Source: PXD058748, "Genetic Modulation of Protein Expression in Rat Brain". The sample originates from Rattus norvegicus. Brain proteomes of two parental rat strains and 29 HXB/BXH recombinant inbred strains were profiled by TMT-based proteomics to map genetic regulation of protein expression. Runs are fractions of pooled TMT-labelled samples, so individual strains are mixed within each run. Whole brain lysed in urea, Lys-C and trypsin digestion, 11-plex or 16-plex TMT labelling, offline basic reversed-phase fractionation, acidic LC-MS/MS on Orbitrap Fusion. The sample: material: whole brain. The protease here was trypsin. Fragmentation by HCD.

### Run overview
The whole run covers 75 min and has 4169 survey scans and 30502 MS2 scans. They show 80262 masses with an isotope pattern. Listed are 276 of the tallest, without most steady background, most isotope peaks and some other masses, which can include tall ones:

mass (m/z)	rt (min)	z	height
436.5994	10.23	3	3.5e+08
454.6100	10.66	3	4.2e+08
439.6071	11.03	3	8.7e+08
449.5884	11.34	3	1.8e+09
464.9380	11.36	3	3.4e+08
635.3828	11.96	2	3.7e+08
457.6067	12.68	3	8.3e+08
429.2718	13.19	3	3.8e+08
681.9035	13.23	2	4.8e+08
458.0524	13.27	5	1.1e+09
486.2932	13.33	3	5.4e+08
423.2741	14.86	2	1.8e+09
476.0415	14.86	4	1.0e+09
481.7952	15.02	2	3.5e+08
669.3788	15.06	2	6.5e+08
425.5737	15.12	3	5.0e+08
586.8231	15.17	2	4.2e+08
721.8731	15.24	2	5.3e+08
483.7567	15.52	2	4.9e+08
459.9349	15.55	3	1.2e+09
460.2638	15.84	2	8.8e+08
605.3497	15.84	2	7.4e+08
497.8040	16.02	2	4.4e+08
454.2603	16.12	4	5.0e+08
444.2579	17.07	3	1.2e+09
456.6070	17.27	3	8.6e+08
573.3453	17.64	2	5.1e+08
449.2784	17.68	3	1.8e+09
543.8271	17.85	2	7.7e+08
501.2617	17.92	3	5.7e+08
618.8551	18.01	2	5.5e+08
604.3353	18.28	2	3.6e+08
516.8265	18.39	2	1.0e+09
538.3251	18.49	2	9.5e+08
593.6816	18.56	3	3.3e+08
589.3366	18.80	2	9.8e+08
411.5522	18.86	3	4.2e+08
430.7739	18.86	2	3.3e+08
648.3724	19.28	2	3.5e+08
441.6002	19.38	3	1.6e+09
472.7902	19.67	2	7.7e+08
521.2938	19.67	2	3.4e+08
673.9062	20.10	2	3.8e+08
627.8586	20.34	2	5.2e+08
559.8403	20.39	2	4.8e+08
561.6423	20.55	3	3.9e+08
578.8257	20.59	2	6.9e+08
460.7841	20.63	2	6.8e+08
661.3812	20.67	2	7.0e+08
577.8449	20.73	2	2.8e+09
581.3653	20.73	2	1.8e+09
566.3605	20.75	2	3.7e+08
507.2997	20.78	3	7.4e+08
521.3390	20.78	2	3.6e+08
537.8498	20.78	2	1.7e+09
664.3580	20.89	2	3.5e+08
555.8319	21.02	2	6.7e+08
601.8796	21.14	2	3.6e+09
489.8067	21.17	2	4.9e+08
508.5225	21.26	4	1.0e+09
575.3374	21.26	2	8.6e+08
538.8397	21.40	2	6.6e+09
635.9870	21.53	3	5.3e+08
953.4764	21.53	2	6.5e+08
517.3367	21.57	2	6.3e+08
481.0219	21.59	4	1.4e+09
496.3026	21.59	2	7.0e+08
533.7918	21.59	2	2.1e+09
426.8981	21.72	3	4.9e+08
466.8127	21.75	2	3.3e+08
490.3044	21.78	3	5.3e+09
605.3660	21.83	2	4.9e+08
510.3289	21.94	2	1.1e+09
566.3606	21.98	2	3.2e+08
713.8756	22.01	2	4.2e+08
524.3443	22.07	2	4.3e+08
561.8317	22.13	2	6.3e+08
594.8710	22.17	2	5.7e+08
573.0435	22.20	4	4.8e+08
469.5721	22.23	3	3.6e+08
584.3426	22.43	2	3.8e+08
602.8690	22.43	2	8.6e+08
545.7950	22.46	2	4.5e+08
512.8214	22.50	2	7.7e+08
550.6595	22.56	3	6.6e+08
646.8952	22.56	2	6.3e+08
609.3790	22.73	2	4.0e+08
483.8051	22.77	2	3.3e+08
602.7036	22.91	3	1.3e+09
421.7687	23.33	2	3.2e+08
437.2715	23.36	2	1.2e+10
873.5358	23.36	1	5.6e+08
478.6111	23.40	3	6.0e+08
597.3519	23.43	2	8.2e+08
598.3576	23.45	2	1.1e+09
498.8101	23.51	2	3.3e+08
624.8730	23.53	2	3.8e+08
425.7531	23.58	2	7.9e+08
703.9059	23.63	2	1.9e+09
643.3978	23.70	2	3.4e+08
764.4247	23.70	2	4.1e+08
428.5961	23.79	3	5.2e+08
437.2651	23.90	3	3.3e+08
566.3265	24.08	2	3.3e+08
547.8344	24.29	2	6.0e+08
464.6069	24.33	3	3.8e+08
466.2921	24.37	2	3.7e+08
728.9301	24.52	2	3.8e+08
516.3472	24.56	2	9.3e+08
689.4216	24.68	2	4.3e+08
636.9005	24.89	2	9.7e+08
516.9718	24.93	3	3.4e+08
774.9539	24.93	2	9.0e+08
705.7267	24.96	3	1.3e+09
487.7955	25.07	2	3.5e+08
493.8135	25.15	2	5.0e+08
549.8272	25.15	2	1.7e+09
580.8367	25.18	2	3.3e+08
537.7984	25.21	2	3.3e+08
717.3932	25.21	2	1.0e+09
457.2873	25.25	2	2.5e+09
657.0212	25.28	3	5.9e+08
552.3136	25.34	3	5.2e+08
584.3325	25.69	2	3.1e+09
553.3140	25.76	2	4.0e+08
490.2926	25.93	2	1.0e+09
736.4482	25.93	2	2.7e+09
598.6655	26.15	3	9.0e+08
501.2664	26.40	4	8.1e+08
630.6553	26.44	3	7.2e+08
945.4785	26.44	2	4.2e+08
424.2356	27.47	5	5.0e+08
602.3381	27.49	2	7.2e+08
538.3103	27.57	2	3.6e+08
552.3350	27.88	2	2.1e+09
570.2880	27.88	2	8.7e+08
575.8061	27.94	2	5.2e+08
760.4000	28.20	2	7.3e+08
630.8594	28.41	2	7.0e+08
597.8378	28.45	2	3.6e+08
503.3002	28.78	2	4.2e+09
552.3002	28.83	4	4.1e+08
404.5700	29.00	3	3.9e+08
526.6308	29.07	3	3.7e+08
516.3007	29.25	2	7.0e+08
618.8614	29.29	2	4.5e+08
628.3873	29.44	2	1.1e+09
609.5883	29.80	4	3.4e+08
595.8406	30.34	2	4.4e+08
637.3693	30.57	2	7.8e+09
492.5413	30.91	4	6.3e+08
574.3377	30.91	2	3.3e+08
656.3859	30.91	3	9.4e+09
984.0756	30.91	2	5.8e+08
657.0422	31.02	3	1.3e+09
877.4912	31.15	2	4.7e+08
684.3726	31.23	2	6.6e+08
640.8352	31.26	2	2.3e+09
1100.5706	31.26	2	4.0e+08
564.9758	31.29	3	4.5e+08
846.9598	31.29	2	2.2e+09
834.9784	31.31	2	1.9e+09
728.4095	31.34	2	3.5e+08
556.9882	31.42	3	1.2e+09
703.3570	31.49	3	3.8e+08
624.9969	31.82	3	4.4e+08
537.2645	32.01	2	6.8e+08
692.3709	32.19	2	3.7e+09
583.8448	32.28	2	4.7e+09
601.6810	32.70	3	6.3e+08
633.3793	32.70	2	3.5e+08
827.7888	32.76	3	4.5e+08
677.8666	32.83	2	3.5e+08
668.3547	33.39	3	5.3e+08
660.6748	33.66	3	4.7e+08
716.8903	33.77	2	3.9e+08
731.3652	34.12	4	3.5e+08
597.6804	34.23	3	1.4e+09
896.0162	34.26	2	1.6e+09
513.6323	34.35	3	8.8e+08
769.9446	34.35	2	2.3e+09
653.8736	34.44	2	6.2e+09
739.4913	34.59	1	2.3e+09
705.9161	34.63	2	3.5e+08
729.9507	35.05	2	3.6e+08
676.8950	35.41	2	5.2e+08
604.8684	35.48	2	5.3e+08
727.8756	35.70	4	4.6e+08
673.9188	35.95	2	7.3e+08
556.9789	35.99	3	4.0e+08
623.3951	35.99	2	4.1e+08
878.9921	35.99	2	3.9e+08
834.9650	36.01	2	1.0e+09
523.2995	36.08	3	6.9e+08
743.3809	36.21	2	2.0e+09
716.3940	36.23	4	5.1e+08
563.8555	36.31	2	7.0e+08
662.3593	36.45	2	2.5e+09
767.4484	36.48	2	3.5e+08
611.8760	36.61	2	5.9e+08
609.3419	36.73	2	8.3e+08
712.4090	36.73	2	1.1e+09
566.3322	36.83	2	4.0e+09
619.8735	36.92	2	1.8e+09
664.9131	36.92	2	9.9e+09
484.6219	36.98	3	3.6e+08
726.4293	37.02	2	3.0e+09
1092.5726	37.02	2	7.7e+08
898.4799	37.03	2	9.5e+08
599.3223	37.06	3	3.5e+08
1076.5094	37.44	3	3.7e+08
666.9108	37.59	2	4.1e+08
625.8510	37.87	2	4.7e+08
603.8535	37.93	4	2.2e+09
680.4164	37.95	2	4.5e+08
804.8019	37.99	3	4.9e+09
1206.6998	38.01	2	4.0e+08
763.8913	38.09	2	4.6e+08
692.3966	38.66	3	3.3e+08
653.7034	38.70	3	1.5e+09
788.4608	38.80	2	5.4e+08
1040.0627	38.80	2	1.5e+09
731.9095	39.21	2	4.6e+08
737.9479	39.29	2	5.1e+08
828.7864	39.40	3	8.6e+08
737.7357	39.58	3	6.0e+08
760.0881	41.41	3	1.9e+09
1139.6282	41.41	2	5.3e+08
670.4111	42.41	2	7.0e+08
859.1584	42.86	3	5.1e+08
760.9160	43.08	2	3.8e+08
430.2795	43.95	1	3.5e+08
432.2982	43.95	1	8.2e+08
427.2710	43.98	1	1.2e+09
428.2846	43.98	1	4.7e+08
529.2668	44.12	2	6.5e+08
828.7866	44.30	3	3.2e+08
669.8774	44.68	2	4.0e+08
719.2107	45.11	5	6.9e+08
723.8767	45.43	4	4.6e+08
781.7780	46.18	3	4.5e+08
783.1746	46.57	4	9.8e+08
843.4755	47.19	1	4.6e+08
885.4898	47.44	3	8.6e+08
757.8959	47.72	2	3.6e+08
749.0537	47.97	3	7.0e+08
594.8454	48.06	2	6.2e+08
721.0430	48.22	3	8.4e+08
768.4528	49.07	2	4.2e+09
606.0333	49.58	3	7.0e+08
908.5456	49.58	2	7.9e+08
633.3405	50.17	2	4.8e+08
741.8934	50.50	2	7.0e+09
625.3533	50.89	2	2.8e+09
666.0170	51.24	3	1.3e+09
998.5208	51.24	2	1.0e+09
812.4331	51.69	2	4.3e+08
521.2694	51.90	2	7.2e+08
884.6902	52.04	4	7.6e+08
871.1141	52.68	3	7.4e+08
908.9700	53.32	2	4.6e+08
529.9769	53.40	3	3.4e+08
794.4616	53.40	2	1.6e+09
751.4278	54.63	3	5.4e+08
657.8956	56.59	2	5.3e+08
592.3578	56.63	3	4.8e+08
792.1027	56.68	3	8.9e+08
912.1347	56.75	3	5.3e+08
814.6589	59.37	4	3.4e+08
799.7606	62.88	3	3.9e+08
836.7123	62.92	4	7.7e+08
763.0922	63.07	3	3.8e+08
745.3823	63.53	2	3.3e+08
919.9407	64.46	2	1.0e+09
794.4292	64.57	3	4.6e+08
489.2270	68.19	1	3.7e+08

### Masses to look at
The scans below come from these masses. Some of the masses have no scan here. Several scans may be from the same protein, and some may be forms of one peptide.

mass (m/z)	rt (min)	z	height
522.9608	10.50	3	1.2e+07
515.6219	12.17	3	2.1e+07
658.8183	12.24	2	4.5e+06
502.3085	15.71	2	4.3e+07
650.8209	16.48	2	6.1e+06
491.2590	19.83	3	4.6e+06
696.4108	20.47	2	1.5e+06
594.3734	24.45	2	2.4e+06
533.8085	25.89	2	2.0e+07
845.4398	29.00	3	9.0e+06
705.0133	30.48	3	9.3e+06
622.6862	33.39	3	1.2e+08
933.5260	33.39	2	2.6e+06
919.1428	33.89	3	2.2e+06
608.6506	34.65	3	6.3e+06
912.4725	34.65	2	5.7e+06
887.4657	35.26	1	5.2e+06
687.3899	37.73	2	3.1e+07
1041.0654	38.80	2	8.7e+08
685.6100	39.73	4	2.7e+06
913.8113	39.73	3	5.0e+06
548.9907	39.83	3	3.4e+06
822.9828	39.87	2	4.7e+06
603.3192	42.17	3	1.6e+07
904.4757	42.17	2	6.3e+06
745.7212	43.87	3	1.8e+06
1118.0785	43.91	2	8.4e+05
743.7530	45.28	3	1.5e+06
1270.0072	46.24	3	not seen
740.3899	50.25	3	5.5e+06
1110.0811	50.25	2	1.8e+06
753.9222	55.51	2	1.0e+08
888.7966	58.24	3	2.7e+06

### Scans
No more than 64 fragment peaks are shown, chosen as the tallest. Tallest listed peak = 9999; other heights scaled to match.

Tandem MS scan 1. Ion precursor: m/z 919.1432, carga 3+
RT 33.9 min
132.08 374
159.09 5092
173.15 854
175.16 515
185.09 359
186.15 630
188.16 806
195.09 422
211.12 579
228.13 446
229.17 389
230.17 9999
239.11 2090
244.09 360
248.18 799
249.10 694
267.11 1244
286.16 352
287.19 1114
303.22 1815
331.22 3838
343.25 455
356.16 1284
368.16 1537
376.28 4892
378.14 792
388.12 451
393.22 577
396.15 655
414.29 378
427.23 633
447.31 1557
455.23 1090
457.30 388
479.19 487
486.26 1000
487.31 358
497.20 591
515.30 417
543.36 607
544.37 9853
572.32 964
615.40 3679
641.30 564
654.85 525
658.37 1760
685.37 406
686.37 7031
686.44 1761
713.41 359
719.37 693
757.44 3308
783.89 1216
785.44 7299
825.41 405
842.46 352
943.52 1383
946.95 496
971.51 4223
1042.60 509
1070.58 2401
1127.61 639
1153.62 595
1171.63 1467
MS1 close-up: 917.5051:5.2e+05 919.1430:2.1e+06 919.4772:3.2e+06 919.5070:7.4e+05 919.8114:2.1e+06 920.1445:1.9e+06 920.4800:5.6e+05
Candidate peptides:
1. [+229.1629]-TPSGNVWVTHEEM[+15.9949]ENLAAPAK[+229.1629] - near certain, 99%
From: PTPRF interacting protein alpha 2 (Ppfia2, A0A8I6AM56)
Peak identities: 159.09 is imm(W); 185.09 is internal PS; 211.12 is internal TH-CO; 228.13 is internal NL; 230.17 is intact tag; 239.11 is internal TH; 244.09 is internal EN; 249.10 is internal HE-H2O; 267.11 is internal HE; 286.16 is internal VW; 303.22 is a1; 331.22 is b1; 356.16 is internal PSGN; 368.16 is internal THE; 376.28 is y1; 378.14 is internal HEE-H2O; 396.15 is internal HEE; 447.31 is y2; 455.23 is internal PSGNV; 487.31 is a3; 497.20 is internal THEE; 515.30 is b3; 544.37 is y3; 572.32 is b4; 615.40 is y4; 641.30 is internal PSGNVW; 654.85 is b10²⁺; 658.37 is a5; 686.37 is b5; 686.44 is y5; 719.37 is b11²⁺; 757.44 is a6; 783.89 is b12²⁺; 785.44 is b6; 943.52 is a7; 971.51 is b7; 1070.58 is b8; 1153.62 is b9-H2O; 1171.63 is b9

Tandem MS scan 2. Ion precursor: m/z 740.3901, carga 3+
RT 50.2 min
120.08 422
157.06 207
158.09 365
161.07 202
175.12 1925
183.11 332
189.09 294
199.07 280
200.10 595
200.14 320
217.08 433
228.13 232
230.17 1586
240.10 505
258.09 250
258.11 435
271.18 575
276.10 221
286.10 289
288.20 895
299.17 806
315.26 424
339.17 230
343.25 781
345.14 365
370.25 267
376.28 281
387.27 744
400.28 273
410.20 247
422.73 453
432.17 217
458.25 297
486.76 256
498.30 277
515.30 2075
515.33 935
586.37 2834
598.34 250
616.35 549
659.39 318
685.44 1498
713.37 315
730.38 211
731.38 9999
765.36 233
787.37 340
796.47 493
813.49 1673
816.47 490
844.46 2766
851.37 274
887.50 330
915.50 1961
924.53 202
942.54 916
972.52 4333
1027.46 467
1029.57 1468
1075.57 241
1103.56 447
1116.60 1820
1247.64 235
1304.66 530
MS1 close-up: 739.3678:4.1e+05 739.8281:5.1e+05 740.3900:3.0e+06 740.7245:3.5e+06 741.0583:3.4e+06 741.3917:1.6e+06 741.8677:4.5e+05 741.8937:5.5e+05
Candidate peptides:
1. [+229.1629]-IGDTDLAGMSSEQVAQVLR - near certain, 99%
From: Multiple PDZ domain protein (Mpdz, O55164)
Peak identities: 158.09 is y1-NH3; 175.12 is y1; 189.09 is internal DT-CO; 199.07 is internal DT-H2O; 200.10 is internal AQ; 200.14 is internal QV-CO; 217.08 is internal DT; 228.13 is internal QV; 230.17 is intact tag; 240.10 is internal EQ-H2O; 258.09 is internal GMS-H2O; 258.11 is internal EQ; 271.18 is y2-NH3; 276.10 is internal GMS; 288.20 is y2; 299.17 is internal QVA; 315.26 is a1; 343.25 is b1; 345.14 is internal SEQ; 370.25 is y3-NH3; 387.27 is y3; 400.28 is b2; 432.17 is internal SSEQ; 498.30 is y4-NH3; 515.30 is b3; 515.33 is y4; 586.37 is y5; 598.34 is b4-H2O; 616.35 is b4; 685.44 is y6; 713.37 is b5-H2O; 731.38 is b5; 796.47 is y7-NH3; 813.49 is y7; 816.47 is a6; 844.46 is b6; 887.50 is a7; 915.50 is b7; 924.53 is y8-H2O; 942.54 is y8; 972.52 is b8; 1029.57 is y9; 1075.57 is a9; 1103.56 is b9; 1116.60 is y10; 1247.64 is y11; 1304.66 is y12

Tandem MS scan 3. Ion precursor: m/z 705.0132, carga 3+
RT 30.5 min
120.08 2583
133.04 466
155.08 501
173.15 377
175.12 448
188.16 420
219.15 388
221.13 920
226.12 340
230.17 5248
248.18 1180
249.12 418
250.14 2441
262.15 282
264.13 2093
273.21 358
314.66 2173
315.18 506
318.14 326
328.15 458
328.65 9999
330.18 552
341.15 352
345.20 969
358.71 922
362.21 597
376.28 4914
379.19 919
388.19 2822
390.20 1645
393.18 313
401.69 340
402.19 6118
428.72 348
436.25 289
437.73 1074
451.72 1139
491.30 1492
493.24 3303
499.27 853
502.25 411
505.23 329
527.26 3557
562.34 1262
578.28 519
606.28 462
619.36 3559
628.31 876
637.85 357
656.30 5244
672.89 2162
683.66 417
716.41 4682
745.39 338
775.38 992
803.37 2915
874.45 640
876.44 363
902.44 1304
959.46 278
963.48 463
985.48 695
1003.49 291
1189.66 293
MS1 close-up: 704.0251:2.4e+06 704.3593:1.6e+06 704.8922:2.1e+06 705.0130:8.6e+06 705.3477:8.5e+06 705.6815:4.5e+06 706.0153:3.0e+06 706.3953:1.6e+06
Candidate peptides:
1. [+229.1629]-C[+57.0215]HEFVTFSC[+57.0215]PGADK[+229.1629] - near certain, 99%
From: Protein kinase C beta type (Prkcb, P68403) (or a close relative)
Peak identities: 120.08 is imm(F); 133.04 is imm(C(cam)); 155.08 is internal PG; 221.13 is internal TF-CO; 226.12 is internal PGA; 230.17 is intact tag; 249.12 is internal TF; 264.13 is b2²⁺; 328.65 is b3²⁺; 341.15 is internal PGAD; 358.71 is y5²⁺; 362.21 is a1; 376.28 is y1; 390.20 is b1; 393.18 is b4-H2O²⁺; 402.19 is b4²⁺; 451.72 is b5²⁺; 491.30 is y2; 493.24 is b6-H2O²⁺; 499.27 is a2; 502.25 is b6²⁺; 527.26 is b2; 562.34 is y3; 619.36 is y4; 628.31 is a3; 656.30 is b3; 716.41 is y5; 775.38 is a4; 803.37 is b4; 874.45 is a5; 876.44 is y6; 902.44 is b5; 963.48 is y7; 985.48 is b6-H2O; 1003.49 is b6

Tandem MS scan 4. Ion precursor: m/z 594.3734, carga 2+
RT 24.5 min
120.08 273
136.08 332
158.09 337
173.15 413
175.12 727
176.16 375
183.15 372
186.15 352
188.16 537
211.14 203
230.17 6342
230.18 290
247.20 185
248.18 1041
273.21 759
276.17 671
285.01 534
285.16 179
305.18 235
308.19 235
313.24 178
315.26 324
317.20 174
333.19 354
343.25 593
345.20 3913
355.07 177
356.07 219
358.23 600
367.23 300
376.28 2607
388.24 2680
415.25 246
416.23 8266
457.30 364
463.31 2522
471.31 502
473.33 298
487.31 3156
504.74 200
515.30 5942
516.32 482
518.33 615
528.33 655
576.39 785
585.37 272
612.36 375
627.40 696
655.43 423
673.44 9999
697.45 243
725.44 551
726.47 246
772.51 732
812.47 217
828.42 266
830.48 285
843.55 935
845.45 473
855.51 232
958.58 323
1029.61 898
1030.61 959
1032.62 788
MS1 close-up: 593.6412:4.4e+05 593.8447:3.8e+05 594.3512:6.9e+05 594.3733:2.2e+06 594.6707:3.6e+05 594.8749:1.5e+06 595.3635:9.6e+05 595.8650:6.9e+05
Candidate peptides:
1. [+229.1629]-DAVPLSK[+229.1629] - near certain, 99%
From: Sidekick cell adhesion molecule 1 (Sdk1, A0A8I6A427)
Peak identities: 183.15 is internal PL-CO; 211.14 is internal PL; 230.17 is intact tag; 317.20 is a1; 345.20 is b1; 376.28 is y1; 388.24 is a2; 416.23 is b2; 463.31 is y2; 487.31 is a3; 515.30 is b3; 576.39 is y3; 585.37 is precursor-H2O²⁺; 612.36 is b4; 655.43 is y4-H2O; 673.44 is y4; 697.45 is a5; 725.44 is b5; 772.51 is y5; 812.47 is b6; 843.55 is y6

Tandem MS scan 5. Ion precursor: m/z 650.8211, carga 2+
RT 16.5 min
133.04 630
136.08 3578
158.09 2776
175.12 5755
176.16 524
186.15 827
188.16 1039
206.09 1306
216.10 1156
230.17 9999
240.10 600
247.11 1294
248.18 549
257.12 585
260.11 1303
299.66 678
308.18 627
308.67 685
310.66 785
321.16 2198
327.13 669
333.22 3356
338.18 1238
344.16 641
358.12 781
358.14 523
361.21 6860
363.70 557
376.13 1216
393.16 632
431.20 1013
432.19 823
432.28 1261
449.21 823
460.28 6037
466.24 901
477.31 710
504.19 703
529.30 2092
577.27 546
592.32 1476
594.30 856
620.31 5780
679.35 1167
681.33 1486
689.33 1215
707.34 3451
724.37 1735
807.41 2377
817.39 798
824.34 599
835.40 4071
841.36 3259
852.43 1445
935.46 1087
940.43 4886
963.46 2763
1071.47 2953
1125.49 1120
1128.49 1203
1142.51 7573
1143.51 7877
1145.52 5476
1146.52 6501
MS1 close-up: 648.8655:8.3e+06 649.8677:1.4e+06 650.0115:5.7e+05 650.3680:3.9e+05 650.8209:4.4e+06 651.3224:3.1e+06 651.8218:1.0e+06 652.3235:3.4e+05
Candidate peptides:
1. [+229.1629]-MVC[+57.0215]SQQYR - near certain, 99%
From: Inverted formin 2 (Inf2, A0ABK0LVR6)
Peak identities: 133.04 is imm(C(cam)); 136.08 is imm(Y); 158.09 is y1-NH3; 175.12 is y1; 216.10 is internal SQ; 230.17 is intact tag; 257.12 is internal QQ; 260.11 is internal VC[+57.0215]; 321.16 is y2-NH3; 333.22 is a1; 338.18 is y2; 344.16 is internal SQQ; 358.12 is internal C[+57.0215]SQ-H2O; 361.21 is b1; 376.13 is internal C[+57.0215]SQ; 432.28 is a2; 449.21 is y3-NH3; 460.28 is b2; 466.24 is y3; 504.19 is internal C[+57.0215]SQQ; 577.27 is y4-NH3; 592.32 is a3; 594.30 is y4; 620.31 is b3; 679.35 is a4; 681.33 is y5; 689.33 is b4-H2O; 707.34 is b4; 807.41 is a5; 817.39 is b5-H2O; 824.34 is y6-NH3; 835.40 is b5; 841.36 is y6; 935.46 is a6; 940.43 is y7; 963.46 is b6

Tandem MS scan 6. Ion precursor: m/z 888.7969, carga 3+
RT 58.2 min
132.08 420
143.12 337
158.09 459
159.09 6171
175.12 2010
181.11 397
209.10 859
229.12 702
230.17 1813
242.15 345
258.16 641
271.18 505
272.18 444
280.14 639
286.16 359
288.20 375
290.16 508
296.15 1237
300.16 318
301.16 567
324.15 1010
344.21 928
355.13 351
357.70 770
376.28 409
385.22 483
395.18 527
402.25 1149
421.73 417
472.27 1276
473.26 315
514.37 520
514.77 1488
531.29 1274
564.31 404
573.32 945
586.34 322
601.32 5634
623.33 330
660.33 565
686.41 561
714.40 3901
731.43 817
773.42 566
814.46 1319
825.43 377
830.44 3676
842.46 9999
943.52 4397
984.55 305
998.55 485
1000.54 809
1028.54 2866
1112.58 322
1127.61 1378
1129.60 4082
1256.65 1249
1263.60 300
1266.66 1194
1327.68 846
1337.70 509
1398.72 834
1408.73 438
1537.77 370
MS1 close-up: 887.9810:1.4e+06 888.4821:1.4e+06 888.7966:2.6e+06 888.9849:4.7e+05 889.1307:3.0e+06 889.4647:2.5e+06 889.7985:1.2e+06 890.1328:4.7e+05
Candidate peptides:
1. [+229.1629]-NQELQWVEAAHWIGLEENLR - near certain, 99%
From: Band 3 anion transport protein (Slc4a1, P23562)
Peak identities: 158.09 is y1-NH3; 159.09 is imm(W); 175.12 is y1; 181.11 is internal AH-CO; 209.10 is internal AH; 229.12 is internal VE; 230.17 is intact tag; 242.15 is internal LQ; 258.16 is internal WV-CO; 271.18 is y2-NH3; 280.14 is internal AAH; 286.16 is internal WV; 288.20 is y2; 296.15 is internal HW-CO; 300.16 is internal VEA; 324.15 is internal HW; 344.21 is b1; 385.22 is y3-NH3; 395.18 is internal AHW; 402.25 is y3; 472.27 is b2; 531.29 is y4; 573.32 is a3; 601.32 is b3; 660.33 is y5; 686.41 is a4; 714.40 is b4; 773.42 is y6; 814.46 is a5; 825.43 is b5-NH3; 830.44 is y7; 842.46 is b5; 943.52 is y8; 1000.54 is a6; 1028.54 is b6; 1112.58 is y9-NH3; 1127.61 is b7; 1129.60 is y9; 1256.65 is b8; 1266.66 is y10; 1327.68 is b9; 1337.70 is y11; 1398.72 is b10; 1408.73 is y12; 1537.77 is y13

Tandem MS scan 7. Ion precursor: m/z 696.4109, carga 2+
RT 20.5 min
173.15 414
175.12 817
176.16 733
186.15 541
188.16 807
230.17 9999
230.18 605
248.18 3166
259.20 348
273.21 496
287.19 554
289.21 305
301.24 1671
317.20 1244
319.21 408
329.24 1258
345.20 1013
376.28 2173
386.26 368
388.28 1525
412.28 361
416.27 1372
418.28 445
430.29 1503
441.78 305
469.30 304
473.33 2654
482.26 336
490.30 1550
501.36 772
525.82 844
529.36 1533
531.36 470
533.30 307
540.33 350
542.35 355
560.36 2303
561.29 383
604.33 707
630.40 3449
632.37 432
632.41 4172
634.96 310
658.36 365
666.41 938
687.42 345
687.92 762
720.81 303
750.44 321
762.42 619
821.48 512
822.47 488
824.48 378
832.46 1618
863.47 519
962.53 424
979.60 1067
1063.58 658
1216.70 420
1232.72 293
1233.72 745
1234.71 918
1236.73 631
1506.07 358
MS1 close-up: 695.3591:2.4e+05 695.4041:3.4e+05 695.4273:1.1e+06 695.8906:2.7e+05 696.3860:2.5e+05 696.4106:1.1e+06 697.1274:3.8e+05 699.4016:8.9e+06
Candidate peptides:
1. [+229.1629]-VTVTSDSPK[+229.1629] - near certain, 99%
From: Solute carrier family 37 member 4 (Slc37a4, A0A0G2JTY3)
Peak identities: 230.17 is intact tag; 301.24 is a1; 329.24 is b1; 376.28 is y1; 412.28 is b2-H2O; 430.29 is b2; 473.33 is y2; 501.36 is a3; 529.36 is b3; 542.35 is y3-H2O; 560.36 is y3; 630.40 is b4; 658.36 is y4-NH3; 762.42 is y5; 832.46 is b6; 863.47 is y6; 962.53 is y7; 1063.58 is y8

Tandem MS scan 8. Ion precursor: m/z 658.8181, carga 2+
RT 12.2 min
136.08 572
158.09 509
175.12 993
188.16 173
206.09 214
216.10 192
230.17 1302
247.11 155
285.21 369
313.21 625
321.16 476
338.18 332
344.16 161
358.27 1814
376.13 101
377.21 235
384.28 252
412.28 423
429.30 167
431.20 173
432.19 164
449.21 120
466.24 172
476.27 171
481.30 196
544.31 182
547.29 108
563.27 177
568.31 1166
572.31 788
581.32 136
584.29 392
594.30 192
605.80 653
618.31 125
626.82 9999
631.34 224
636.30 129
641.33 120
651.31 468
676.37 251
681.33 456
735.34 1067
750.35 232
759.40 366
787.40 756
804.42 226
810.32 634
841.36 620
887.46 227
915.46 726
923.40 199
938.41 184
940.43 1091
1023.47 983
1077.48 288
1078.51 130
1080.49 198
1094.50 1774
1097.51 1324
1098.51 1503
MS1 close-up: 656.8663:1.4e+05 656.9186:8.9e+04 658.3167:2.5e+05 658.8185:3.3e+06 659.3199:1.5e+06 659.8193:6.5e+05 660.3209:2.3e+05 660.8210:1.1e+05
Against scan 5, this peptide measures about 15.99 Da heavier. Recurring here: scan 5's y1, y2, y3, y4, y5, y6 and y7. Moved by the same mass: scan 5's b1 to 377.21, b2 to 476.27, b3 to 636.30.
Candidate peptides:
1. [+229.1629]-M[+15.9949]VC[+57.0215]SQQYR - near certain, 99%
From: Inverted formin 2 (Inf2, A0ABK0LVR6)
Peak identities: 136.08 is imm(Y); 158.09 is y1-NH3; 175.12 is y1; 230.17 is intact tag; 321.16 is y2-NH3; 338.18 is y2; 377.21 is b1; 412.28 is b2-CH4SO; 449.21 is y3-NH3; 466.24 is y3; 476.27 is b2; 572.31 is b3-CH4SO; 594.30 is y4; 626.82 is precursor-CH4SO²⁺; 636.30 is b3; 681.33 is y5; 787.40 is b5-CH4SO; 841.36 is y6; 915.46 is b6-CH4SO; 923.40 is y7-NH3; 940.43 is y7

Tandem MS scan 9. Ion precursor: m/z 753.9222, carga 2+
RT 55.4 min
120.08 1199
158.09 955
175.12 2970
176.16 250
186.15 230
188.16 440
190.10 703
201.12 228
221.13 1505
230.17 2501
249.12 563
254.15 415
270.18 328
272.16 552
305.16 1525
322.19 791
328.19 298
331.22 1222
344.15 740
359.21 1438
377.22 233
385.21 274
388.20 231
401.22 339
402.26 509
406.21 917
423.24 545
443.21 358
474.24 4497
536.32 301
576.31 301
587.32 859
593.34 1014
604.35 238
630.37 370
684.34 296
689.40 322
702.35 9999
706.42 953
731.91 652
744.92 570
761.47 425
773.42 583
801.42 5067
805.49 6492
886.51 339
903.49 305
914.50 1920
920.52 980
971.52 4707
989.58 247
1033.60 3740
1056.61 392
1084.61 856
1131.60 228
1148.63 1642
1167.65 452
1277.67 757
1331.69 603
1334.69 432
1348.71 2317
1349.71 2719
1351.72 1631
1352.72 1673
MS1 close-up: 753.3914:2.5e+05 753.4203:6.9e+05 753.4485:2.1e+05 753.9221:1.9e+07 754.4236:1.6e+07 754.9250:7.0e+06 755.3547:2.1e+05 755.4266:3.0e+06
Candidate peptides:
1. [+229.1629]-EDLDVLGLTFR - toss-up, 60%
2. [+229.1629]-EDIDVIGLTFR - long shot, 35%
From: Beta-arrestin-1 (Arrb1, P29066) (or a close relative)
Peak identities, assuming the first: 120.08 is imm(F); 158.09 is y1-NH3; 175.12 is y1; 221.13 is internal TF-CO; 230.17 is intact tag; 249.12 is internal TF; 254.15 is internal GLT-H2O; 270.18 is internal VLG; 272.16 is internal GLT; 305.16 is y2-NH3; 322.19 is y2; 328.19 is internal LDV; 331.22 is a1; 344.15 is internal DLD; 359.21 is b1; 385.21 is internal DVLG; 406.21 is y3-NH3; 423.24 is y3; 443.21 is internal DLDV; 474.24 is b2; 536.32 is y4; 576.31 is y5-NH3; 587.32 is b3; 593.34 is y5; 684.34 is b4-H2O; 689.40 is y6-NH3; 702.35 is b4; 706.42 is y6; 744.92 is precursor-H2O²⁺; 773.42 is a5; 801.42 is b5; 805.49 is y7; 886.51 is a6; 903.49 is y8-NH3; 914.50 is b6; 920.52 is y8; 971.52 is b7; 1033.60 is y9; 1056.61 is a8; 1084.61 is b8; 1131.60 is y10-NH3; 1148.63 is y10; 1167.65 is b9-H2O

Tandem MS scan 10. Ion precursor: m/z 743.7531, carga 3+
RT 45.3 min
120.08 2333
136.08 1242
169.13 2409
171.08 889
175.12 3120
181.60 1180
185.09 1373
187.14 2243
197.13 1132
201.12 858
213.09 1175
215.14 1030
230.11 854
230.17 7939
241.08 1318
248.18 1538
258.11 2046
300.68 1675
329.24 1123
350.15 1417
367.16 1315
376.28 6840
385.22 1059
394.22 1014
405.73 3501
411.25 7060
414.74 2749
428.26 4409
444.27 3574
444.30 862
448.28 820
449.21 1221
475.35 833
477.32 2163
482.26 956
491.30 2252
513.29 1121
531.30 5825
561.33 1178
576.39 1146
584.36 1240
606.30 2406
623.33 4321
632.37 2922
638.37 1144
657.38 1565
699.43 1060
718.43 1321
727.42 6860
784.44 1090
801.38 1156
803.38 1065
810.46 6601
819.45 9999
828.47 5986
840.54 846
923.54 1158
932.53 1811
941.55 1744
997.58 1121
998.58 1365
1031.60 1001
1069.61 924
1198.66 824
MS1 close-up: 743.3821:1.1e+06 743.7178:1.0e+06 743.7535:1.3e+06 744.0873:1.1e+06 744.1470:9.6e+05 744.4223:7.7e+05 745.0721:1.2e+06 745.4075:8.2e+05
Candidate peptides:
1. [+229.1629]-VDSPVTIQEVLPVPDHVR - near certain, 99%
From: Next to BRCA1 gene 1 protein (Nbr1, Q501R9)
Peak identities: 169.13 is internal PV-CO; 175.12 is y1; 185.09 is internal SP; 187.14 is internal TI-CO; 197.13 is internal PV; 201.12 is internal VT; 213.09 is internal PD; 215.14 is internal TI; 230.11 is internal QE-CO; 230.17 is intact tag; 258.11 is internal QE; 329.24 is b1; 350.15 is internal PDH; 394.22 is y3-NH3; 411.25 is y3; 444.27 is b2; 449.21 is internal VPDH; 513.29 is b3-H2O; 531.30 is b3; 606.30 is y5-NH3; 623.33 is y5; 699.43 is a5; 727.42 is b5; 810.46 is b6-H2O; 819.45 is y7; 828.47 is b6; 923.54 is b7-H2O; 932.53 is y8; 941.55 is b7; 1031.60 is y9; 1069.61 is b8; 1198.66 is b9

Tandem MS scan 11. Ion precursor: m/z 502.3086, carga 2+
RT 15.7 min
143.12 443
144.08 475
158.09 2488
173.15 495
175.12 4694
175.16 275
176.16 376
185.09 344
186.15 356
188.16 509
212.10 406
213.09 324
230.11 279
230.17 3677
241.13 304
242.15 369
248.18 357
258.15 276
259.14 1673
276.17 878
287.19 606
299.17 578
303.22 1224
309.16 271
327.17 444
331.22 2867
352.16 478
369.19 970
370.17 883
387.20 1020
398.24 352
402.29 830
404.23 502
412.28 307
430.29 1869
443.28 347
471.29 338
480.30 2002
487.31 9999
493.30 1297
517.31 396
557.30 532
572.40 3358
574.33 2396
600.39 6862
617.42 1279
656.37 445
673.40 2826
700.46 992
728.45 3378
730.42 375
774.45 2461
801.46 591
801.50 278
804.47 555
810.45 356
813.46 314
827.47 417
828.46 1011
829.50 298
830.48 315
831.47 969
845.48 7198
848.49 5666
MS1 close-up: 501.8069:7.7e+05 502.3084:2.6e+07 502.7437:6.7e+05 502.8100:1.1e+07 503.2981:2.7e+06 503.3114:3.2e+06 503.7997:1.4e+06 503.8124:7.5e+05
Candidate peptides:
1. [+229.1629]-TVGLQTR - near certain, 99%
From: Very-long-chain 3-oxoacyl-CoA reductase (Hsd17b12, Q6P7R8)
Peak identities: 158.09 is y1-NH3; 175.12 is y1; 212.10 is internal QT-H2O; 230.11 is internal QT; 230.17 is intact tag; 242.15 is internal LQ; 259.14 is y2-NH3; 276.17 is y2; 299.17 is internal GLQ; 303.22 is a1; 331.22 is b1; 387.20 is y3-NH3; 398.24 is internal VGLQ; 402.29 is a2; 404.23 is y3; 412.28 is b2-H2O; 430.29 is b2; 487.31 is b3; 493.30 is precursor-H2O²⁺; 517.31 is y4; 557.30 is y5-NH3; 572.40 is a4; 574.33 is y5; 600.39 is b4; 656.37 is y6-NH3; 673.40 is y6; 700.46 is a5; 728.45 is b5; 801.50 is a6; 829.50 is b6

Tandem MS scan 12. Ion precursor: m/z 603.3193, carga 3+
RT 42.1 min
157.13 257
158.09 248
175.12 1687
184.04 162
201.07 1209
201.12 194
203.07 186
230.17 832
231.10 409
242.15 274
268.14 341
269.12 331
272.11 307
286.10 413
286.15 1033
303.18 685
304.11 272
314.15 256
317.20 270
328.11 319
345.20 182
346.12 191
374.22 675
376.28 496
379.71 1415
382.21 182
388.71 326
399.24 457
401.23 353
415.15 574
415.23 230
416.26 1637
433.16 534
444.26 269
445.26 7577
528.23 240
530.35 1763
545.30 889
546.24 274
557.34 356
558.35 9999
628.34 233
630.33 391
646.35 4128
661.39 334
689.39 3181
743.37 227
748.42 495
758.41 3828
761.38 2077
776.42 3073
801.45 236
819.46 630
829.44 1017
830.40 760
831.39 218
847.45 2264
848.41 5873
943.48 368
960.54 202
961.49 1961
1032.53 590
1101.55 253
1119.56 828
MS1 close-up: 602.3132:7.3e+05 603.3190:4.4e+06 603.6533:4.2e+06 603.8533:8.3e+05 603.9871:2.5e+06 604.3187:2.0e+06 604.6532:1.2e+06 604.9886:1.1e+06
Candidate peptides:
1. [+229.1629]-SGAIMSALSDTEIQR - near certain, 99%
From: PTPRF interacting protein alpha 2 (Ppfia2, A0A8I6AM56)
Peak identities: 158.09 is y1-NH3; 175.12 is y1; 201.12 is internal LS; 203.07 is internal SD; 230.17 is intact tag; 231.10 is internal TE; 242.15 is internal IQ; 286.10 is internal SDT-H2O; 286.15 is y2-NH3; 303.18 is y2; 304.11 is internal SDT; 317.20 is b1; 328.11 is internal DTE-H2O; 346.12 is internal DTE; 374.22 is b2; 399.24 is y3-NH3; 416.26 is y3; 433.16 is internal SDTE; 445.26 is b3; 530.35 is a4; 545.30 is y4; 558.35 is b4; 628.34 is y5-H2O; 646.35 is y5; 661.39 is a5; 689.39 is b5; 743.37 is y6-H2O; 748.42 is a6; 758.41 is b6-H2O; 761.38 is y6; 776.42 is b6; 819.46 is a7; 829.44 is b7-H2O; 830.40 is y7-H2O; 831.39 is y7-NH3; 847.45 is b7; 848.41 is y7; 943.48 is y8-H2O; 960.54 is b8; 961.49 is y8; 1032.53 is y9; 1101.55 is y10-H2O; 1119.56 is y10

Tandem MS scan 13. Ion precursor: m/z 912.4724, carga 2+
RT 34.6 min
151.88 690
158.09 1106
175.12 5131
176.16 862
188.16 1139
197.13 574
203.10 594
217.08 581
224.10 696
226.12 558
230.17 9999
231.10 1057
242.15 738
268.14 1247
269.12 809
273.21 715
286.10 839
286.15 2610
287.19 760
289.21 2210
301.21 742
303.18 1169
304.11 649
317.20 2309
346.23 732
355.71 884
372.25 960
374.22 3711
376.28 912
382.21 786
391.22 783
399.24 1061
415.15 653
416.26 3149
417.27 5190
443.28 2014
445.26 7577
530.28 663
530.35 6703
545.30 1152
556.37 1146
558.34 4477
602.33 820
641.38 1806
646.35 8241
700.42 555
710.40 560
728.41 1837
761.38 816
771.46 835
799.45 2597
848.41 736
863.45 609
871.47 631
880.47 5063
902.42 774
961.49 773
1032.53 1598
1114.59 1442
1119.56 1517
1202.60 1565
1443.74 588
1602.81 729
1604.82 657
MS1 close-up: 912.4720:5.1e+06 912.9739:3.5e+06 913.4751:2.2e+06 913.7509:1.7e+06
Against scan 12, the neutral mass is about 15.99 Da heavier. Recurring here: that scan's y3, y4, y5, y6, y7, y8, y9 and y10. Moved by the same mass: that scan's b7 to 863.45.
Candidate peptides:
1. [+229.1629]-SGAIM[+15.9949]SALSDTEIQR - near certain, 99%
From: PTPRF interacting protein alpha 2 (Ppfia2, A0A8I6AM56)
Peak identities: 158.09 is y1-NH3; 175.12 is y1; 203.10 is internal TE-CO; 217.08 is internal DT; 230.17 is intact tag; 231.10 is internal TE; 242.15 is internal IQ; 286.10 is internal SDT-H2O; 286.15 is y2-NH3; 289.21 is a1; 303.18 is y2; 304.11 is internal SDT; 317.20 is b1; 346.23 is a2; 374.22 is b2; 399.24 is y3-NH3; 416.26 is y3; 417.27 is a3; 445.26 is b3; 530.35 is a4; 545.30 is y4; 558.34 is b4; 641.38 is b5-CH4SO; 646.35 is y5; 728.41 is b6-CH4SO; 761.38 is y6; 799.45 is b7-CH4SO; 848.41 is y7; 863.45 is b7; 880.47 is precursor-CH4SO²⁺; 961.49 is y8; 1032.53 is y9; 1114.59 is b10-CH4SO; 1119.56 is y10; 1202.60 is y11-CH4SO; 1443.74 is y14-CH4SO

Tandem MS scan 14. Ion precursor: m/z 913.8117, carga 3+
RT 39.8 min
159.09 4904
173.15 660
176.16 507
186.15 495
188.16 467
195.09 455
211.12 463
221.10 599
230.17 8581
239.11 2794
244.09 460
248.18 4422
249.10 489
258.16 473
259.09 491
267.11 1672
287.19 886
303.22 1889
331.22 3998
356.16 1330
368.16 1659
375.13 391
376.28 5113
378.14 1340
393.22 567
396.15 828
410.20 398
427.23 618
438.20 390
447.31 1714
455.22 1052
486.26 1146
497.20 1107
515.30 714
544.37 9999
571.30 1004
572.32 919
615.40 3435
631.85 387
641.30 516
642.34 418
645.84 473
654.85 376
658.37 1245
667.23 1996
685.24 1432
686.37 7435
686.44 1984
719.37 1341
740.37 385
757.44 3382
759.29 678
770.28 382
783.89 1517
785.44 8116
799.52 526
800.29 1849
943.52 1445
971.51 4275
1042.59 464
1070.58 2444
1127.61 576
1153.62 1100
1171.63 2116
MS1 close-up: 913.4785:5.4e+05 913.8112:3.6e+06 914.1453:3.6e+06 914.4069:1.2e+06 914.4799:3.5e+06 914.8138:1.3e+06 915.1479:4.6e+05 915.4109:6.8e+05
Compared with scan 1, this peptide measures about 15.99 Da lighter. Recurring here: scan 1's b10²⁺, b11²⁺, b12²⁺, y1, y2, y3, y4 and y5.
Candidate peptides:
1. [+229.1629]-TPSGNVWVTHEEMENLAAPAK[+229.1629] - near certain, 99%
From: PTPRF interacting protein alpha 2 (Ppfia2, A0A8I6AM56)
Peak identities: 159.09 is imm(W); 211.12 is internal TH-CO; 221.10 is internal TH-H2O; 230.17 is intact tag; 239.11 is internal TH; 244.09 is internal EN; 249.10 is internal HE-H2O; 259.09 is internal EE; 267.11 is internal HE; 303.22 is a1; 331.22 is b1; 356.16 is internal PSGN; 368.16 is internal THE; 375.13 is internal MEN; 376.28 is y1; 378.14 is internal HEE-H2O; 396.15 is internal HEE; 447.31 is y2; 455.22 is internal PSGNV; 497.20 is internal THEE; 515.30 is b3; 544.37 is y3; 572.32 is b4; 615.40 is y4; 641.30 is internal PSGNVW; 645.84 is b10-H2O²⁺; 654.85 is b10²⁺; 658.37 is a5; 686.37 is b5; 686.44 is y5; 719.37 is b11²⁺; 757.44 is a6; 783.89 is b12²⁺; 785.44 is b6; 799.52 is y6; 943.52 is a7; 971.51 is b7; 1042.59 is a8; 1070.58 is b8; 1153.62 is b9-H2O; 1171.63 is b9

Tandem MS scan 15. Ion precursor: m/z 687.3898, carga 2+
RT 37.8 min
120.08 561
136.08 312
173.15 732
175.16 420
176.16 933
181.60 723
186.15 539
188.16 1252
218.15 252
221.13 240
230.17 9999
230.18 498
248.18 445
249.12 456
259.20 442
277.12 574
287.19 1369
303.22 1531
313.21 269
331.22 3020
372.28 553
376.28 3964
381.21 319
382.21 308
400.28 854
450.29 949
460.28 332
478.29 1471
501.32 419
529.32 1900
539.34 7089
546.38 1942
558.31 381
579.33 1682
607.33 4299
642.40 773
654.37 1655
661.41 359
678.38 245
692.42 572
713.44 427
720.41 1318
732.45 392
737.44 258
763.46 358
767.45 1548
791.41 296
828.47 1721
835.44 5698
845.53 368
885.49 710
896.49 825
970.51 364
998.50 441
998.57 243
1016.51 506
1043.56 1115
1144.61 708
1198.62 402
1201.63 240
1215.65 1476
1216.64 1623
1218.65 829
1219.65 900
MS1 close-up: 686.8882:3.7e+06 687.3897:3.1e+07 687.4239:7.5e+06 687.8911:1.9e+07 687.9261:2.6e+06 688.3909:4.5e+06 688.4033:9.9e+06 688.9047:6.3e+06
Candidate peptides:
1. [+229.1629]-TFELDYK[+229.1629] - near certain, 99%
From: Beta-galactosidase (Glb1, A6I3N5)
Peak identities: 120.08 is imm(F); 136.08 is imm(Y); 230.17 is intact tag; 249.12 is internal FE-CO; 277.12 is internal FE; 303.22 is a1; 331.22 is b1; 376.28 is y1; 450.29 is a2; 460.28 is b2-H2O; 478.29 is b2; 539.34 is y2; 579.33 is a3; 607.33 is b3; 654.37 is y3; 678.38 is precursor-H2O²⁺; 692.42 is a4; 720.41 is b4; 767.45 is y4; 835.44 is b5; 896.49 is y5; 970.51 is a6; 998.50 is b6; 1043.56 is y6

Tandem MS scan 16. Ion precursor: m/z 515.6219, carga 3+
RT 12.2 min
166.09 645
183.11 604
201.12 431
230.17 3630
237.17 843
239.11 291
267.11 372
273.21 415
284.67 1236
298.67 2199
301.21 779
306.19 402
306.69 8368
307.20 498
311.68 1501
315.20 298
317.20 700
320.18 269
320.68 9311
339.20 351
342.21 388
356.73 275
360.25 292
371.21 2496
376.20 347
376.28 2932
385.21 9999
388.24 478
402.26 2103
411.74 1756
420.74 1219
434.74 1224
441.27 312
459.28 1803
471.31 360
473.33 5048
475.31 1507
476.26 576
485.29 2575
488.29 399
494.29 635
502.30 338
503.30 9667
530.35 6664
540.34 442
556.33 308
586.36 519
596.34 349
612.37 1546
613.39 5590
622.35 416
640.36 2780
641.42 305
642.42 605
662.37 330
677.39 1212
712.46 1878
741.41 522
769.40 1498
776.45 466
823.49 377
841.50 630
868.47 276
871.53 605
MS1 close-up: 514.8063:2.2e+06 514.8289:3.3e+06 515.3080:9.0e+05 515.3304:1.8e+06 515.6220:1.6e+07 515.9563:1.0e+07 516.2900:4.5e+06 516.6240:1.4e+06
Candidate peptides:
1. [+229.1629]-ATTHEVM[+15.9949]GPK[+229.1629] - near certain, 99%
From: Clathrin coat assembly protein AP180 (Snap91, Q05140)
Peak identities: 230.17 is intact tag; 237.17 is y2²⁺; 239.11 is internal TH; 267.11 is internal HE; 273.21 is a1; 301.21 is b1; 307.20 is y4-CH4SO²⁺; 311.68 is b4-H2O²⁺; 320.68 is b4²⁺; 339.20 is y4²⁺; 376.20 is b5-H2O²⁺; 376.28 is y1; 385.21 is b5²⁺; 402.26 is b2; 434.74 is b6²⁺; 473.33 is y2; 475.31 is a3; 485.29 is b3-H2O; 494.29 is precursor-CH4SO³⁺; 503.30 is b3; 530.35 is y3; 612.37 is a4; 613.39 is y4-CH4SO; 622.35 is b4-H2O; 640.36 is b4; 677.39 is y4; 712.46 is y5-CH4SO; 741.41 is a5; 769.40 is b5; 776.45 is y5; 841.50 is y6-CH4SO; 868.47 is b6

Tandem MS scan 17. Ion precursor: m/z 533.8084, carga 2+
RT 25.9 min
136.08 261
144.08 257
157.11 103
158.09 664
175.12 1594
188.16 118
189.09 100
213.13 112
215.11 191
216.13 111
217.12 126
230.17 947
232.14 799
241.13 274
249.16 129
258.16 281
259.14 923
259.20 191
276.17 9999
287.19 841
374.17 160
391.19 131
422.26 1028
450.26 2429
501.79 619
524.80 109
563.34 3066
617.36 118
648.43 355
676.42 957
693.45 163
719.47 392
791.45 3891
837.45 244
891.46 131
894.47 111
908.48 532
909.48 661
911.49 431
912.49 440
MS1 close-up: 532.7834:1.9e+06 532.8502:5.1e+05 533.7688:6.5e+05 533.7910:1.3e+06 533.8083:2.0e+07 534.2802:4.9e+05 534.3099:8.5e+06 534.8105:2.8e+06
Candidate peptides:
1. [+229.1629]-GYLIDTR - near certain, 99%
From: Myotubularin-related protein 9 (Mtmr9, A6K6G4)
Peak identities: 136.08 is imm(Y); 157.11 is y1-H2O; 158.09 is y1-NH3; 175.12 is y1; 230.17 is intact tag; 258.16 is y2-H2O; 259.14 is y2-NH3; 259.20 is a1; 276.17 is y2; 287.19 is b1; 374.17 is y3-NH3; 391.19 is y3; 422.26 is a2; 450.26 is b2; 524.80 is precursor-H2O²⁺; 563.34 is b3; 617.36 is y5; 648.43 is a4; 676.42 is b4; 791.45 is b5

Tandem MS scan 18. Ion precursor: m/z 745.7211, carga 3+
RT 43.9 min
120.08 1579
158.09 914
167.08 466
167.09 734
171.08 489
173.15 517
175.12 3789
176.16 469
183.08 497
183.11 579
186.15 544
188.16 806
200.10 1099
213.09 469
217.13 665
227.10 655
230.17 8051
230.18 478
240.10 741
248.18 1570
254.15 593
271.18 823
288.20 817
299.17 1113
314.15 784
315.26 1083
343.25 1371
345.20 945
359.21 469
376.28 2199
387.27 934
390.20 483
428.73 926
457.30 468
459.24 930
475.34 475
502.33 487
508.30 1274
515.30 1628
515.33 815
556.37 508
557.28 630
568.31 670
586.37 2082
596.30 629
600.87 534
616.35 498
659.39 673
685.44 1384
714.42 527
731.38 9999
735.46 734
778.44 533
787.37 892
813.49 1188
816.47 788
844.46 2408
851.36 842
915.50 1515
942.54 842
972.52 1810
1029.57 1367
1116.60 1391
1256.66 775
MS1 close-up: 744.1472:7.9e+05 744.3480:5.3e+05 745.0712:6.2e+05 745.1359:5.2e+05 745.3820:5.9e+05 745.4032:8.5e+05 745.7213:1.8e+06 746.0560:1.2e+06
Against scan 2, this peptide measures about 15.99 Da heavier. The peaks in common include scan 2's y3, y4, y5, y6, y7, y8, y9 and y10.
Candidate peptides:
1. [+229.1629]-IGDTDLAGM[+15.9949]SSEQVAQVLR - near certain, 99%
From: Multiple PDZ domain protein (Mpdz, O55164)
Peak identities: 158.09 is y1-NH3; 175.12 is y1; 200.10 is internal AQ; 230.17 is intact tag; 271.18 is y2-NH3; 288.20 is y2; 299.17 is internal QVA; 315.26 is a1; 343.25 is b1; 387.27 is y3; 515.30 is b3; 515.33 is y4; 586.37 is y5; 616.35 is b4; 685.44 is y6; 731.38 is b5; 813.49 is y7; 816.47 is a6; 844.46 is b6; 915.50 is b7; 942.54 is y8; 972.52 is b8; 1029.57 is y9; 1116.60 is y10; 1256.66 is y12-CH4SO

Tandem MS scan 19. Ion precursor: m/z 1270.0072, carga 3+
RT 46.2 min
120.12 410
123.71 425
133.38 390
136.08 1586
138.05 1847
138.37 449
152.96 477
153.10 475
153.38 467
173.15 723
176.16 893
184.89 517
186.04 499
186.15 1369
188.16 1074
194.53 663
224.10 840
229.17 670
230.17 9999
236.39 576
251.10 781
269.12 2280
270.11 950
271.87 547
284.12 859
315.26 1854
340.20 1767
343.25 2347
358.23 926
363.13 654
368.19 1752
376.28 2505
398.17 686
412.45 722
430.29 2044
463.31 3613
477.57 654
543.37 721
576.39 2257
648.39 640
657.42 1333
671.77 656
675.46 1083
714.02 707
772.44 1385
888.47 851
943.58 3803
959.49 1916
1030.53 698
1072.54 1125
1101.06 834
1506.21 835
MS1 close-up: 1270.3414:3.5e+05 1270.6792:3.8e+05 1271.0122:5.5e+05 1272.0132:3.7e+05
Candidate peptides:
1. [+229.1629]-ISLNDEEEEK[+229.1629]GTNPEGLSYSTLPGNVISK[+229.1629] - near certain, 99%
From: Adhesion G protein-coupled receptor B3 (Adgrb3, D4A831)
Peak identities: 136.08 is imm(Y); 230.17 is intact tag; 251.10 is internal SY; 269.12 is internal PGN; 284.12 is internal PEG; 315.26 is a1; 343.25 is b1; 368.19 is internal PGNV; 376.28 is y1; 398.17 is internal NPEG; 430.29 is b2; 463.31 is y2; 543.37 is b3; 576.39 is y3; 657.42 is b4; 675.46 is y4; 772.44 is b5; 943.58 is y7; 959.49 is b13²⁺; 1030.53 is b7; 1072.54 is b15²⁺; 1101.06 is b16²⁺

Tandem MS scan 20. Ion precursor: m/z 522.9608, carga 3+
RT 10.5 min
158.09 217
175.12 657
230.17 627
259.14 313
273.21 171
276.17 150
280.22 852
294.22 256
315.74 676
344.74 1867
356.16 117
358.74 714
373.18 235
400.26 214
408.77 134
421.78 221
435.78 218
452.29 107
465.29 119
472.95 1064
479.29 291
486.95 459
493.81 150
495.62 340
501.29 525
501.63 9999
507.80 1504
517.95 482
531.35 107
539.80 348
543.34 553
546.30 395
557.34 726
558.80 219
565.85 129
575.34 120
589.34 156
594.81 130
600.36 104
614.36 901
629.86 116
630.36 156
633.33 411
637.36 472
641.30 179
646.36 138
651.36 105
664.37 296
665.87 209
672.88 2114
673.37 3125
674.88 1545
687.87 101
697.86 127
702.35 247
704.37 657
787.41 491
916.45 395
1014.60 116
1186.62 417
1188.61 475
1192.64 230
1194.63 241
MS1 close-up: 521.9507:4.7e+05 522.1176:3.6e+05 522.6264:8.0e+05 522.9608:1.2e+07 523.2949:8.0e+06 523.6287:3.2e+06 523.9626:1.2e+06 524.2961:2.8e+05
Candidate peptides:
1. [+229.1629]-K[+229.1629]EM[+15.9949]ASGVNTR - very likely, 90%
From: V-type proton ATPase 116 kDa subunit a 1 (Atp6v0a1, P25286)
Peak identities: 158.09 is y1-NH3; 175.12 is y1; 230.17 is intact tag; 259.14 is y2-NH3; 276.17 is y2; 294.22 is b1²⁺; 358.74 is b2²⁺; 373.18 is y3-NH3; 501.63 is precursor-CH4SO³⁺; 539.80 is b6²⁺; 546.30 is y5; 589.34 is b7²⁺; 633.33 is y6; 637.36 is b8-H2O²⁺; 646.36 is b8²⁺; 687.87 is b9-H2O²⁺; 704.37 is y7; 787.41 is y8-CH4SO; 916.45 is y9-CH4SO; 1014.60 is b6-CH4SO

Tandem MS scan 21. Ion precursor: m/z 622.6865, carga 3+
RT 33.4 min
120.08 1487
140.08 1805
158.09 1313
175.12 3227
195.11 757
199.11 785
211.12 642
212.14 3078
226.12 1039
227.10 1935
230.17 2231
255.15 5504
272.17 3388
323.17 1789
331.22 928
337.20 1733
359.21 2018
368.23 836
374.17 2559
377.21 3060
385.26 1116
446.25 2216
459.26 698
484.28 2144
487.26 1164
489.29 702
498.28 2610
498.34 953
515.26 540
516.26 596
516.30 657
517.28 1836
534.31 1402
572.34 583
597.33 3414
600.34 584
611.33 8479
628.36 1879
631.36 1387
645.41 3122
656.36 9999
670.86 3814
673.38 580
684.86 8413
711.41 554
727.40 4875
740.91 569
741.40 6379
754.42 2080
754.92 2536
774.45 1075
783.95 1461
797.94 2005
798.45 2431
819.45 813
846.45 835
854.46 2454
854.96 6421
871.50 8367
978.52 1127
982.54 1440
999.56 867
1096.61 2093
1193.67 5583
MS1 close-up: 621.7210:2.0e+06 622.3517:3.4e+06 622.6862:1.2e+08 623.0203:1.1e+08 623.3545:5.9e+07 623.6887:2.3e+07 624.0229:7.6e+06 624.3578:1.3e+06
Candidate peptides:
1. [+229.1629]-ESARPPQPEFLLPR - near certain, 99%
From: Caytaxin (Atcay, Q1M168)
Peak identities: 120.08 is imm(F); 158.09 is y1-NH3; 175.12 is y1; 195.11 is internal PP; 199.11 is internal PE-CO; 226.12 is internal PQ; 227.10 is internal PE; 230.17 is intact tag; 255.15 is y2-NH3; 272.17 is y2; 323.17 is internal PPQ; 331.22 is a1; 337.20 is b4²⁺; 359.21 is b1; 368.23 is y3-NH3; 374.17 is internal PEF; 377.21 is b5-NH3²⁺; 385.26 is y3; 446.25 is b2; 487.26 is internal PEFL; 489.29 is a3; 498.28 is b7²⁺; 498.34 is y4; 517.28 is b3; 597.33 is y10²⁺; 600.34 is internal PEFLL; 611.33 is b9²⁺; 645.41 is y5; 656.36 is b4-NH3; 673.38 is b4; 684.86 is b10²⁺; 741.40 is b11²⁺; 754.42 is y13²⁺; 754.92 is y13²⁺ M+1; 774.45 is y6; 797.94 is b12²⁺; 798.45 is b12²⁺ M+1; 871.50 is y7; 978.52 is b7-NH3; 982.54 is y8-NH3; 999.56 is y8; 1096.61 is y9; 1193.67 is y10

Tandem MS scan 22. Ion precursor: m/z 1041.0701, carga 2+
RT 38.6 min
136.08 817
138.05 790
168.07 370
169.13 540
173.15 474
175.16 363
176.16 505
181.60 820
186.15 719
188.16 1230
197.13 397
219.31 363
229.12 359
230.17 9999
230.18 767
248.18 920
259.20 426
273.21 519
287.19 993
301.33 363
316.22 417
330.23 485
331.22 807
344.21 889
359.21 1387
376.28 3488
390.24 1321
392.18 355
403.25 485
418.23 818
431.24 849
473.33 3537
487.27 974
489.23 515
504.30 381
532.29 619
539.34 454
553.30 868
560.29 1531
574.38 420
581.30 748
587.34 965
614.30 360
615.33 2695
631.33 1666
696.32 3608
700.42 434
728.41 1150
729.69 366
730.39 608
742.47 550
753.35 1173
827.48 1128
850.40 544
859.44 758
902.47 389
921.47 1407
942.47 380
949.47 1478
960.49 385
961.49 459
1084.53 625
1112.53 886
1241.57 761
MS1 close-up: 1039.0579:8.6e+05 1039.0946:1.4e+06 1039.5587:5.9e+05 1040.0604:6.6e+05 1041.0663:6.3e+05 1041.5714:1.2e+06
Candidate peptides:
1. [+229.1629]-NSEAVETLNQLNYK[+229.1629] - near certain, 99%
From: Serine/threonine-protein kinase LMTK2 (Lmtk2, D3ZBH5)
Peak identities: 136.08 is imm(Y); 230.17 is intact tag; 316.22 is a1; 344.21 is b1; 376.28 is y1; 403.25 is a2; 431.24 is b2; 532.29 is a3; 539.34 is y2; 560.29 is b3; 614.30 is b4-NH3; 631.33 is b4; 730.39 is b5; 859.44 is b6; 942.47 is b7-H2O; 960.49 is b7; 961.49 is b7 M+1

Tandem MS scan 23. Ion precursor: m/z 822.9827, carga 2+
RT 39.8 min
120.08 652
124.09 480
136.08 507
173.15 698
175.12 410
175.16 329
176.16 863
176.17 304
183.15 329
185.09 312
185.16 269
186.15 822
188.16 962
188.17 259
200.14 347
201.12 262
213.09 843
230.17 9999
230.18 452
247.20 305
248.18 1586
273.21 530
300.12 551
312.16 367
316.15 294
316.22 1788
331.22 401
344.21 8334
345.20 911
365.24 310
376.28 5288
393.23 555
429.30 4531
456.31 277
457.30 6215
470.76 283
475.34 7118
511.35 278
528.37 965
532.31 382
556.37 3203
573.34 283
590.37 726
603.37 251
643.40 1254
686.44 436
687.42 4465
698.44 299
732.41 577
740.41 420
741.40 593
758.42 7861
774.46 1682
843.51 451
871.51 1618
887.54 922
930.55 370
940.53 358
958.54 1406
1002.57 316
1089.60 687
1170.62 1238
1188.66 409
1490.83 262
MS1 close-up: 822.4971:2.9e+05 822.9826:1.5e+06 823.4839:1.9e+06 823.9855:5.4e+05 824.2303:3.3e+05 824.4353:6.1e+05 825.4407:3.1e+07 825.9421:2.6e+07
Candidate peptides:
1. [+229.1629]-NLVSDLSPDVK[+229.1629] - near certain, 99%
From: Serpin family A member 4 (Serpina4, A0ABK0LIE8)
Peak identities: 185.09 is internal SP; 201.12 is internal LS; 213.09 is internal PD; 230.17 is intact tag; 300.12 is internal SPD; 312.16 is internal PDV; 316.15 is internal SDL; 316.22 is a1; 344.21 is b1; 376.28 is y1; 429.30 is a2; 457.30 is b2; 475.34 is y2; 528.37 is a3; 556.37 is b3; 573.34 is y3-NH3; 590.37 is y3; 643.40 is b4; 687.42 is y4; 740.41 is b5-H2O; 741.40 is b5-NH3; 758.42 is b5; 774.46 is y5; 843.51 is a6; 871.51 is b6; 887.54 is y6; 930.55 is a7; 940.53 is b7-H2O; 958.54 is b7; 1002.57 is y7; 1089.60 is y8; 1170.62 is b9; 1188.66 is y9

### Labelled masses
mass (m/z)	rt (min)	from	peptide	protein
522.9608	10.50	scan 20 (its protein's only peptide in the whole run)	[+229.1629]-K[+229.1629]EM[+15.9949]ASGVNTR	Atp6v0a1 (rests on one peptide)
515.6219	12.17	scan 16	[+229.1629]-ATTHEVM[+15.9949]GPK[+229.1629]	Snap91
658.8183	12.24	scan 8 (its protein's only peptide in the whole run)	[+229.1629]-M[+15.9949]VC[+57.0215]SQQYR	Inf2 (rests on one peptide)
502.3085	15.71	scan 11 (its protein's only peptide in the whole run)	[+229.1629]-TVGLQTR	Hsd17b12 (rests on one peptide)
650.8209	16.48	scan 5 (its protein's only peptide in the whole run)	[+229.1629]-MVC[+57.0215]SQQYR	Inf2 (rests on one peptide)
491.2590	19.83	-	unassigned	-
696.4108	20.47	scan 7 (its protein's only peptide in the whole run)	[+229.1629]-VTVTSDSPK[+229.1629]	Slc37a4 (rests on one peptide)
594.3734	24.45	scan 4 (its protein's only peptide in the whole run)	[+229.1629]-DAVPLSK[+229.1629]	Sdk1 (rests on one peptide)
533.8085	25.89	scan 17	[+229.1629]-GYLIDTR	Mtmr9
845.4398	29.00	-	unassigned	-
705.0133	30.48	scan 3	[+229.1629]-C[+57.0215]HEFVTFSC[+57.0215]PGADK[+229.1629]	Prkcb (or a close relative)
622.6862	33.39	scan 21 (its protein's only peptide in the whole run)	[+229.1629]-ESARPPQPEFLLPR	Atcay (rests on one peptide)
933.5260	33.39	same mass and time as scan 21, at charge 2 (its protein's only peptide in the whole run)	[+229.1629]-ESARPPQPEFLLPR	Atcay (rests on one peptide)
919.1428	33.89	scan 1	[+229.1629]-TPSGNVWVTHEEM[+15.9949]ENLAAPAK[+229.1629]	Ppfia2
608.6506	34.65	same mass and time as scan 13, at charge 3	[+229.1629]-SGAIM[+15.9949]SALSDTEIQR	Ppfia2
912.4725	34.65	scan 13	[+229.1629]-SGAIM[+15.9949]SALSDTEIQR	Ppfia2
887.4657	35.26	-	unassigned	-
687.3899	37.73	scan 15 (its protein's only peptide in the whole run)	[+229.1629]-TFELDYK[+229.1629]	Glb1 (rests on one peptide)
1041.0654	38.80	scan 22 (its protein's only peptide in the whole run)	[+229.1629]-NSEAVETLNQLNYK[+229.1629]	Lmtk2 (rests on one peptide)
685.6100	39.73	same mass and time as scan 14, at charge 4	[+229.1629]-TPSGNVWVTHEEMENLAAPAK[+229.1629]	Ppfia2
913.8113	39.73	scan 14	[+229.1629]-TPSGNVWVTHEEMENLAAPAK[+229.1629]	Ppfia2
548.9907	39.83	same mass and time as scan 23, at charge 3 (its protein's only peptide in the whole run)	[+229.1629]-NLVSDLSPDVK[+229.1629]	Serpina4 (rests on one peptide)
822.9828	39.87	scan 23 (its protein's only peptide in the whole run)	[+229.1629]-NLVSDLSPDVK[+229.1629]	Serpina4 (rests on one peptide)
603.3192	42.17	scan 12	[+229.1629]-SGAIMSALSDTEIQR	Ppfia2
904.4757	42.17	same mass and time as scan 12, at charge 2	[+229.1629]-SGAIMSALSDTEIQR	Ppfia2
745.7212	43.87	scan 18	[+229.1629]-IGDTDLAGM[+15.9949]SSEQVAQVLR	Mpdz
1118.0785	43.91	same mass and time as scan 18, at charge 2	[+229.1629]-IGDTDLAGM[+15.9949]SSEQVAQVLR	Mpdz
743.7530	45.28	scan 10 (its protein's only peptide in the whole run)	[+229.1629]-VDSPVTIQEVLPVPDHVR	Nbr1 (rests on one peptide)
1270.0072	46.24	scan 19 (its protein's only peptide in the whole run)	[+229.1629]-ISLNDEEEEK[+229.1629]GTNPEGLSYSTLPGNVISK[+229.1629]	Adgrb3 (rests on one peptide)
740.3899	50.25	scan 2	[+229.1629]-IGDTDLAGMSSEQVAQVLR	Mpdz
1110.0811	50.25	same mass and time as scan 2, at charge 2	[+229.1629]-IGDTDLAGMSSEQVAQVLR	Mpdz
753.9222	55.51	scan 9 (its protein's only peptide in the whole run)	[+229.1629]-EDLDVLGLTFR (I or L uncertain)	Arrb1 (or a close relative) (rests on one peptide)
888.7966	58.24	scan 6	[+229.1629]-NQELQWVEAAHWIGLEENLR	Slc4a1

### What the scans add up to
- Scans 1, 12, 13 and 14: 2 peptides of PTPRF interacting protein alpha 2 (Ppfia2, A0A8I6AM56). These scans cover residues 931-945 and 979-999 of its 1261 residues.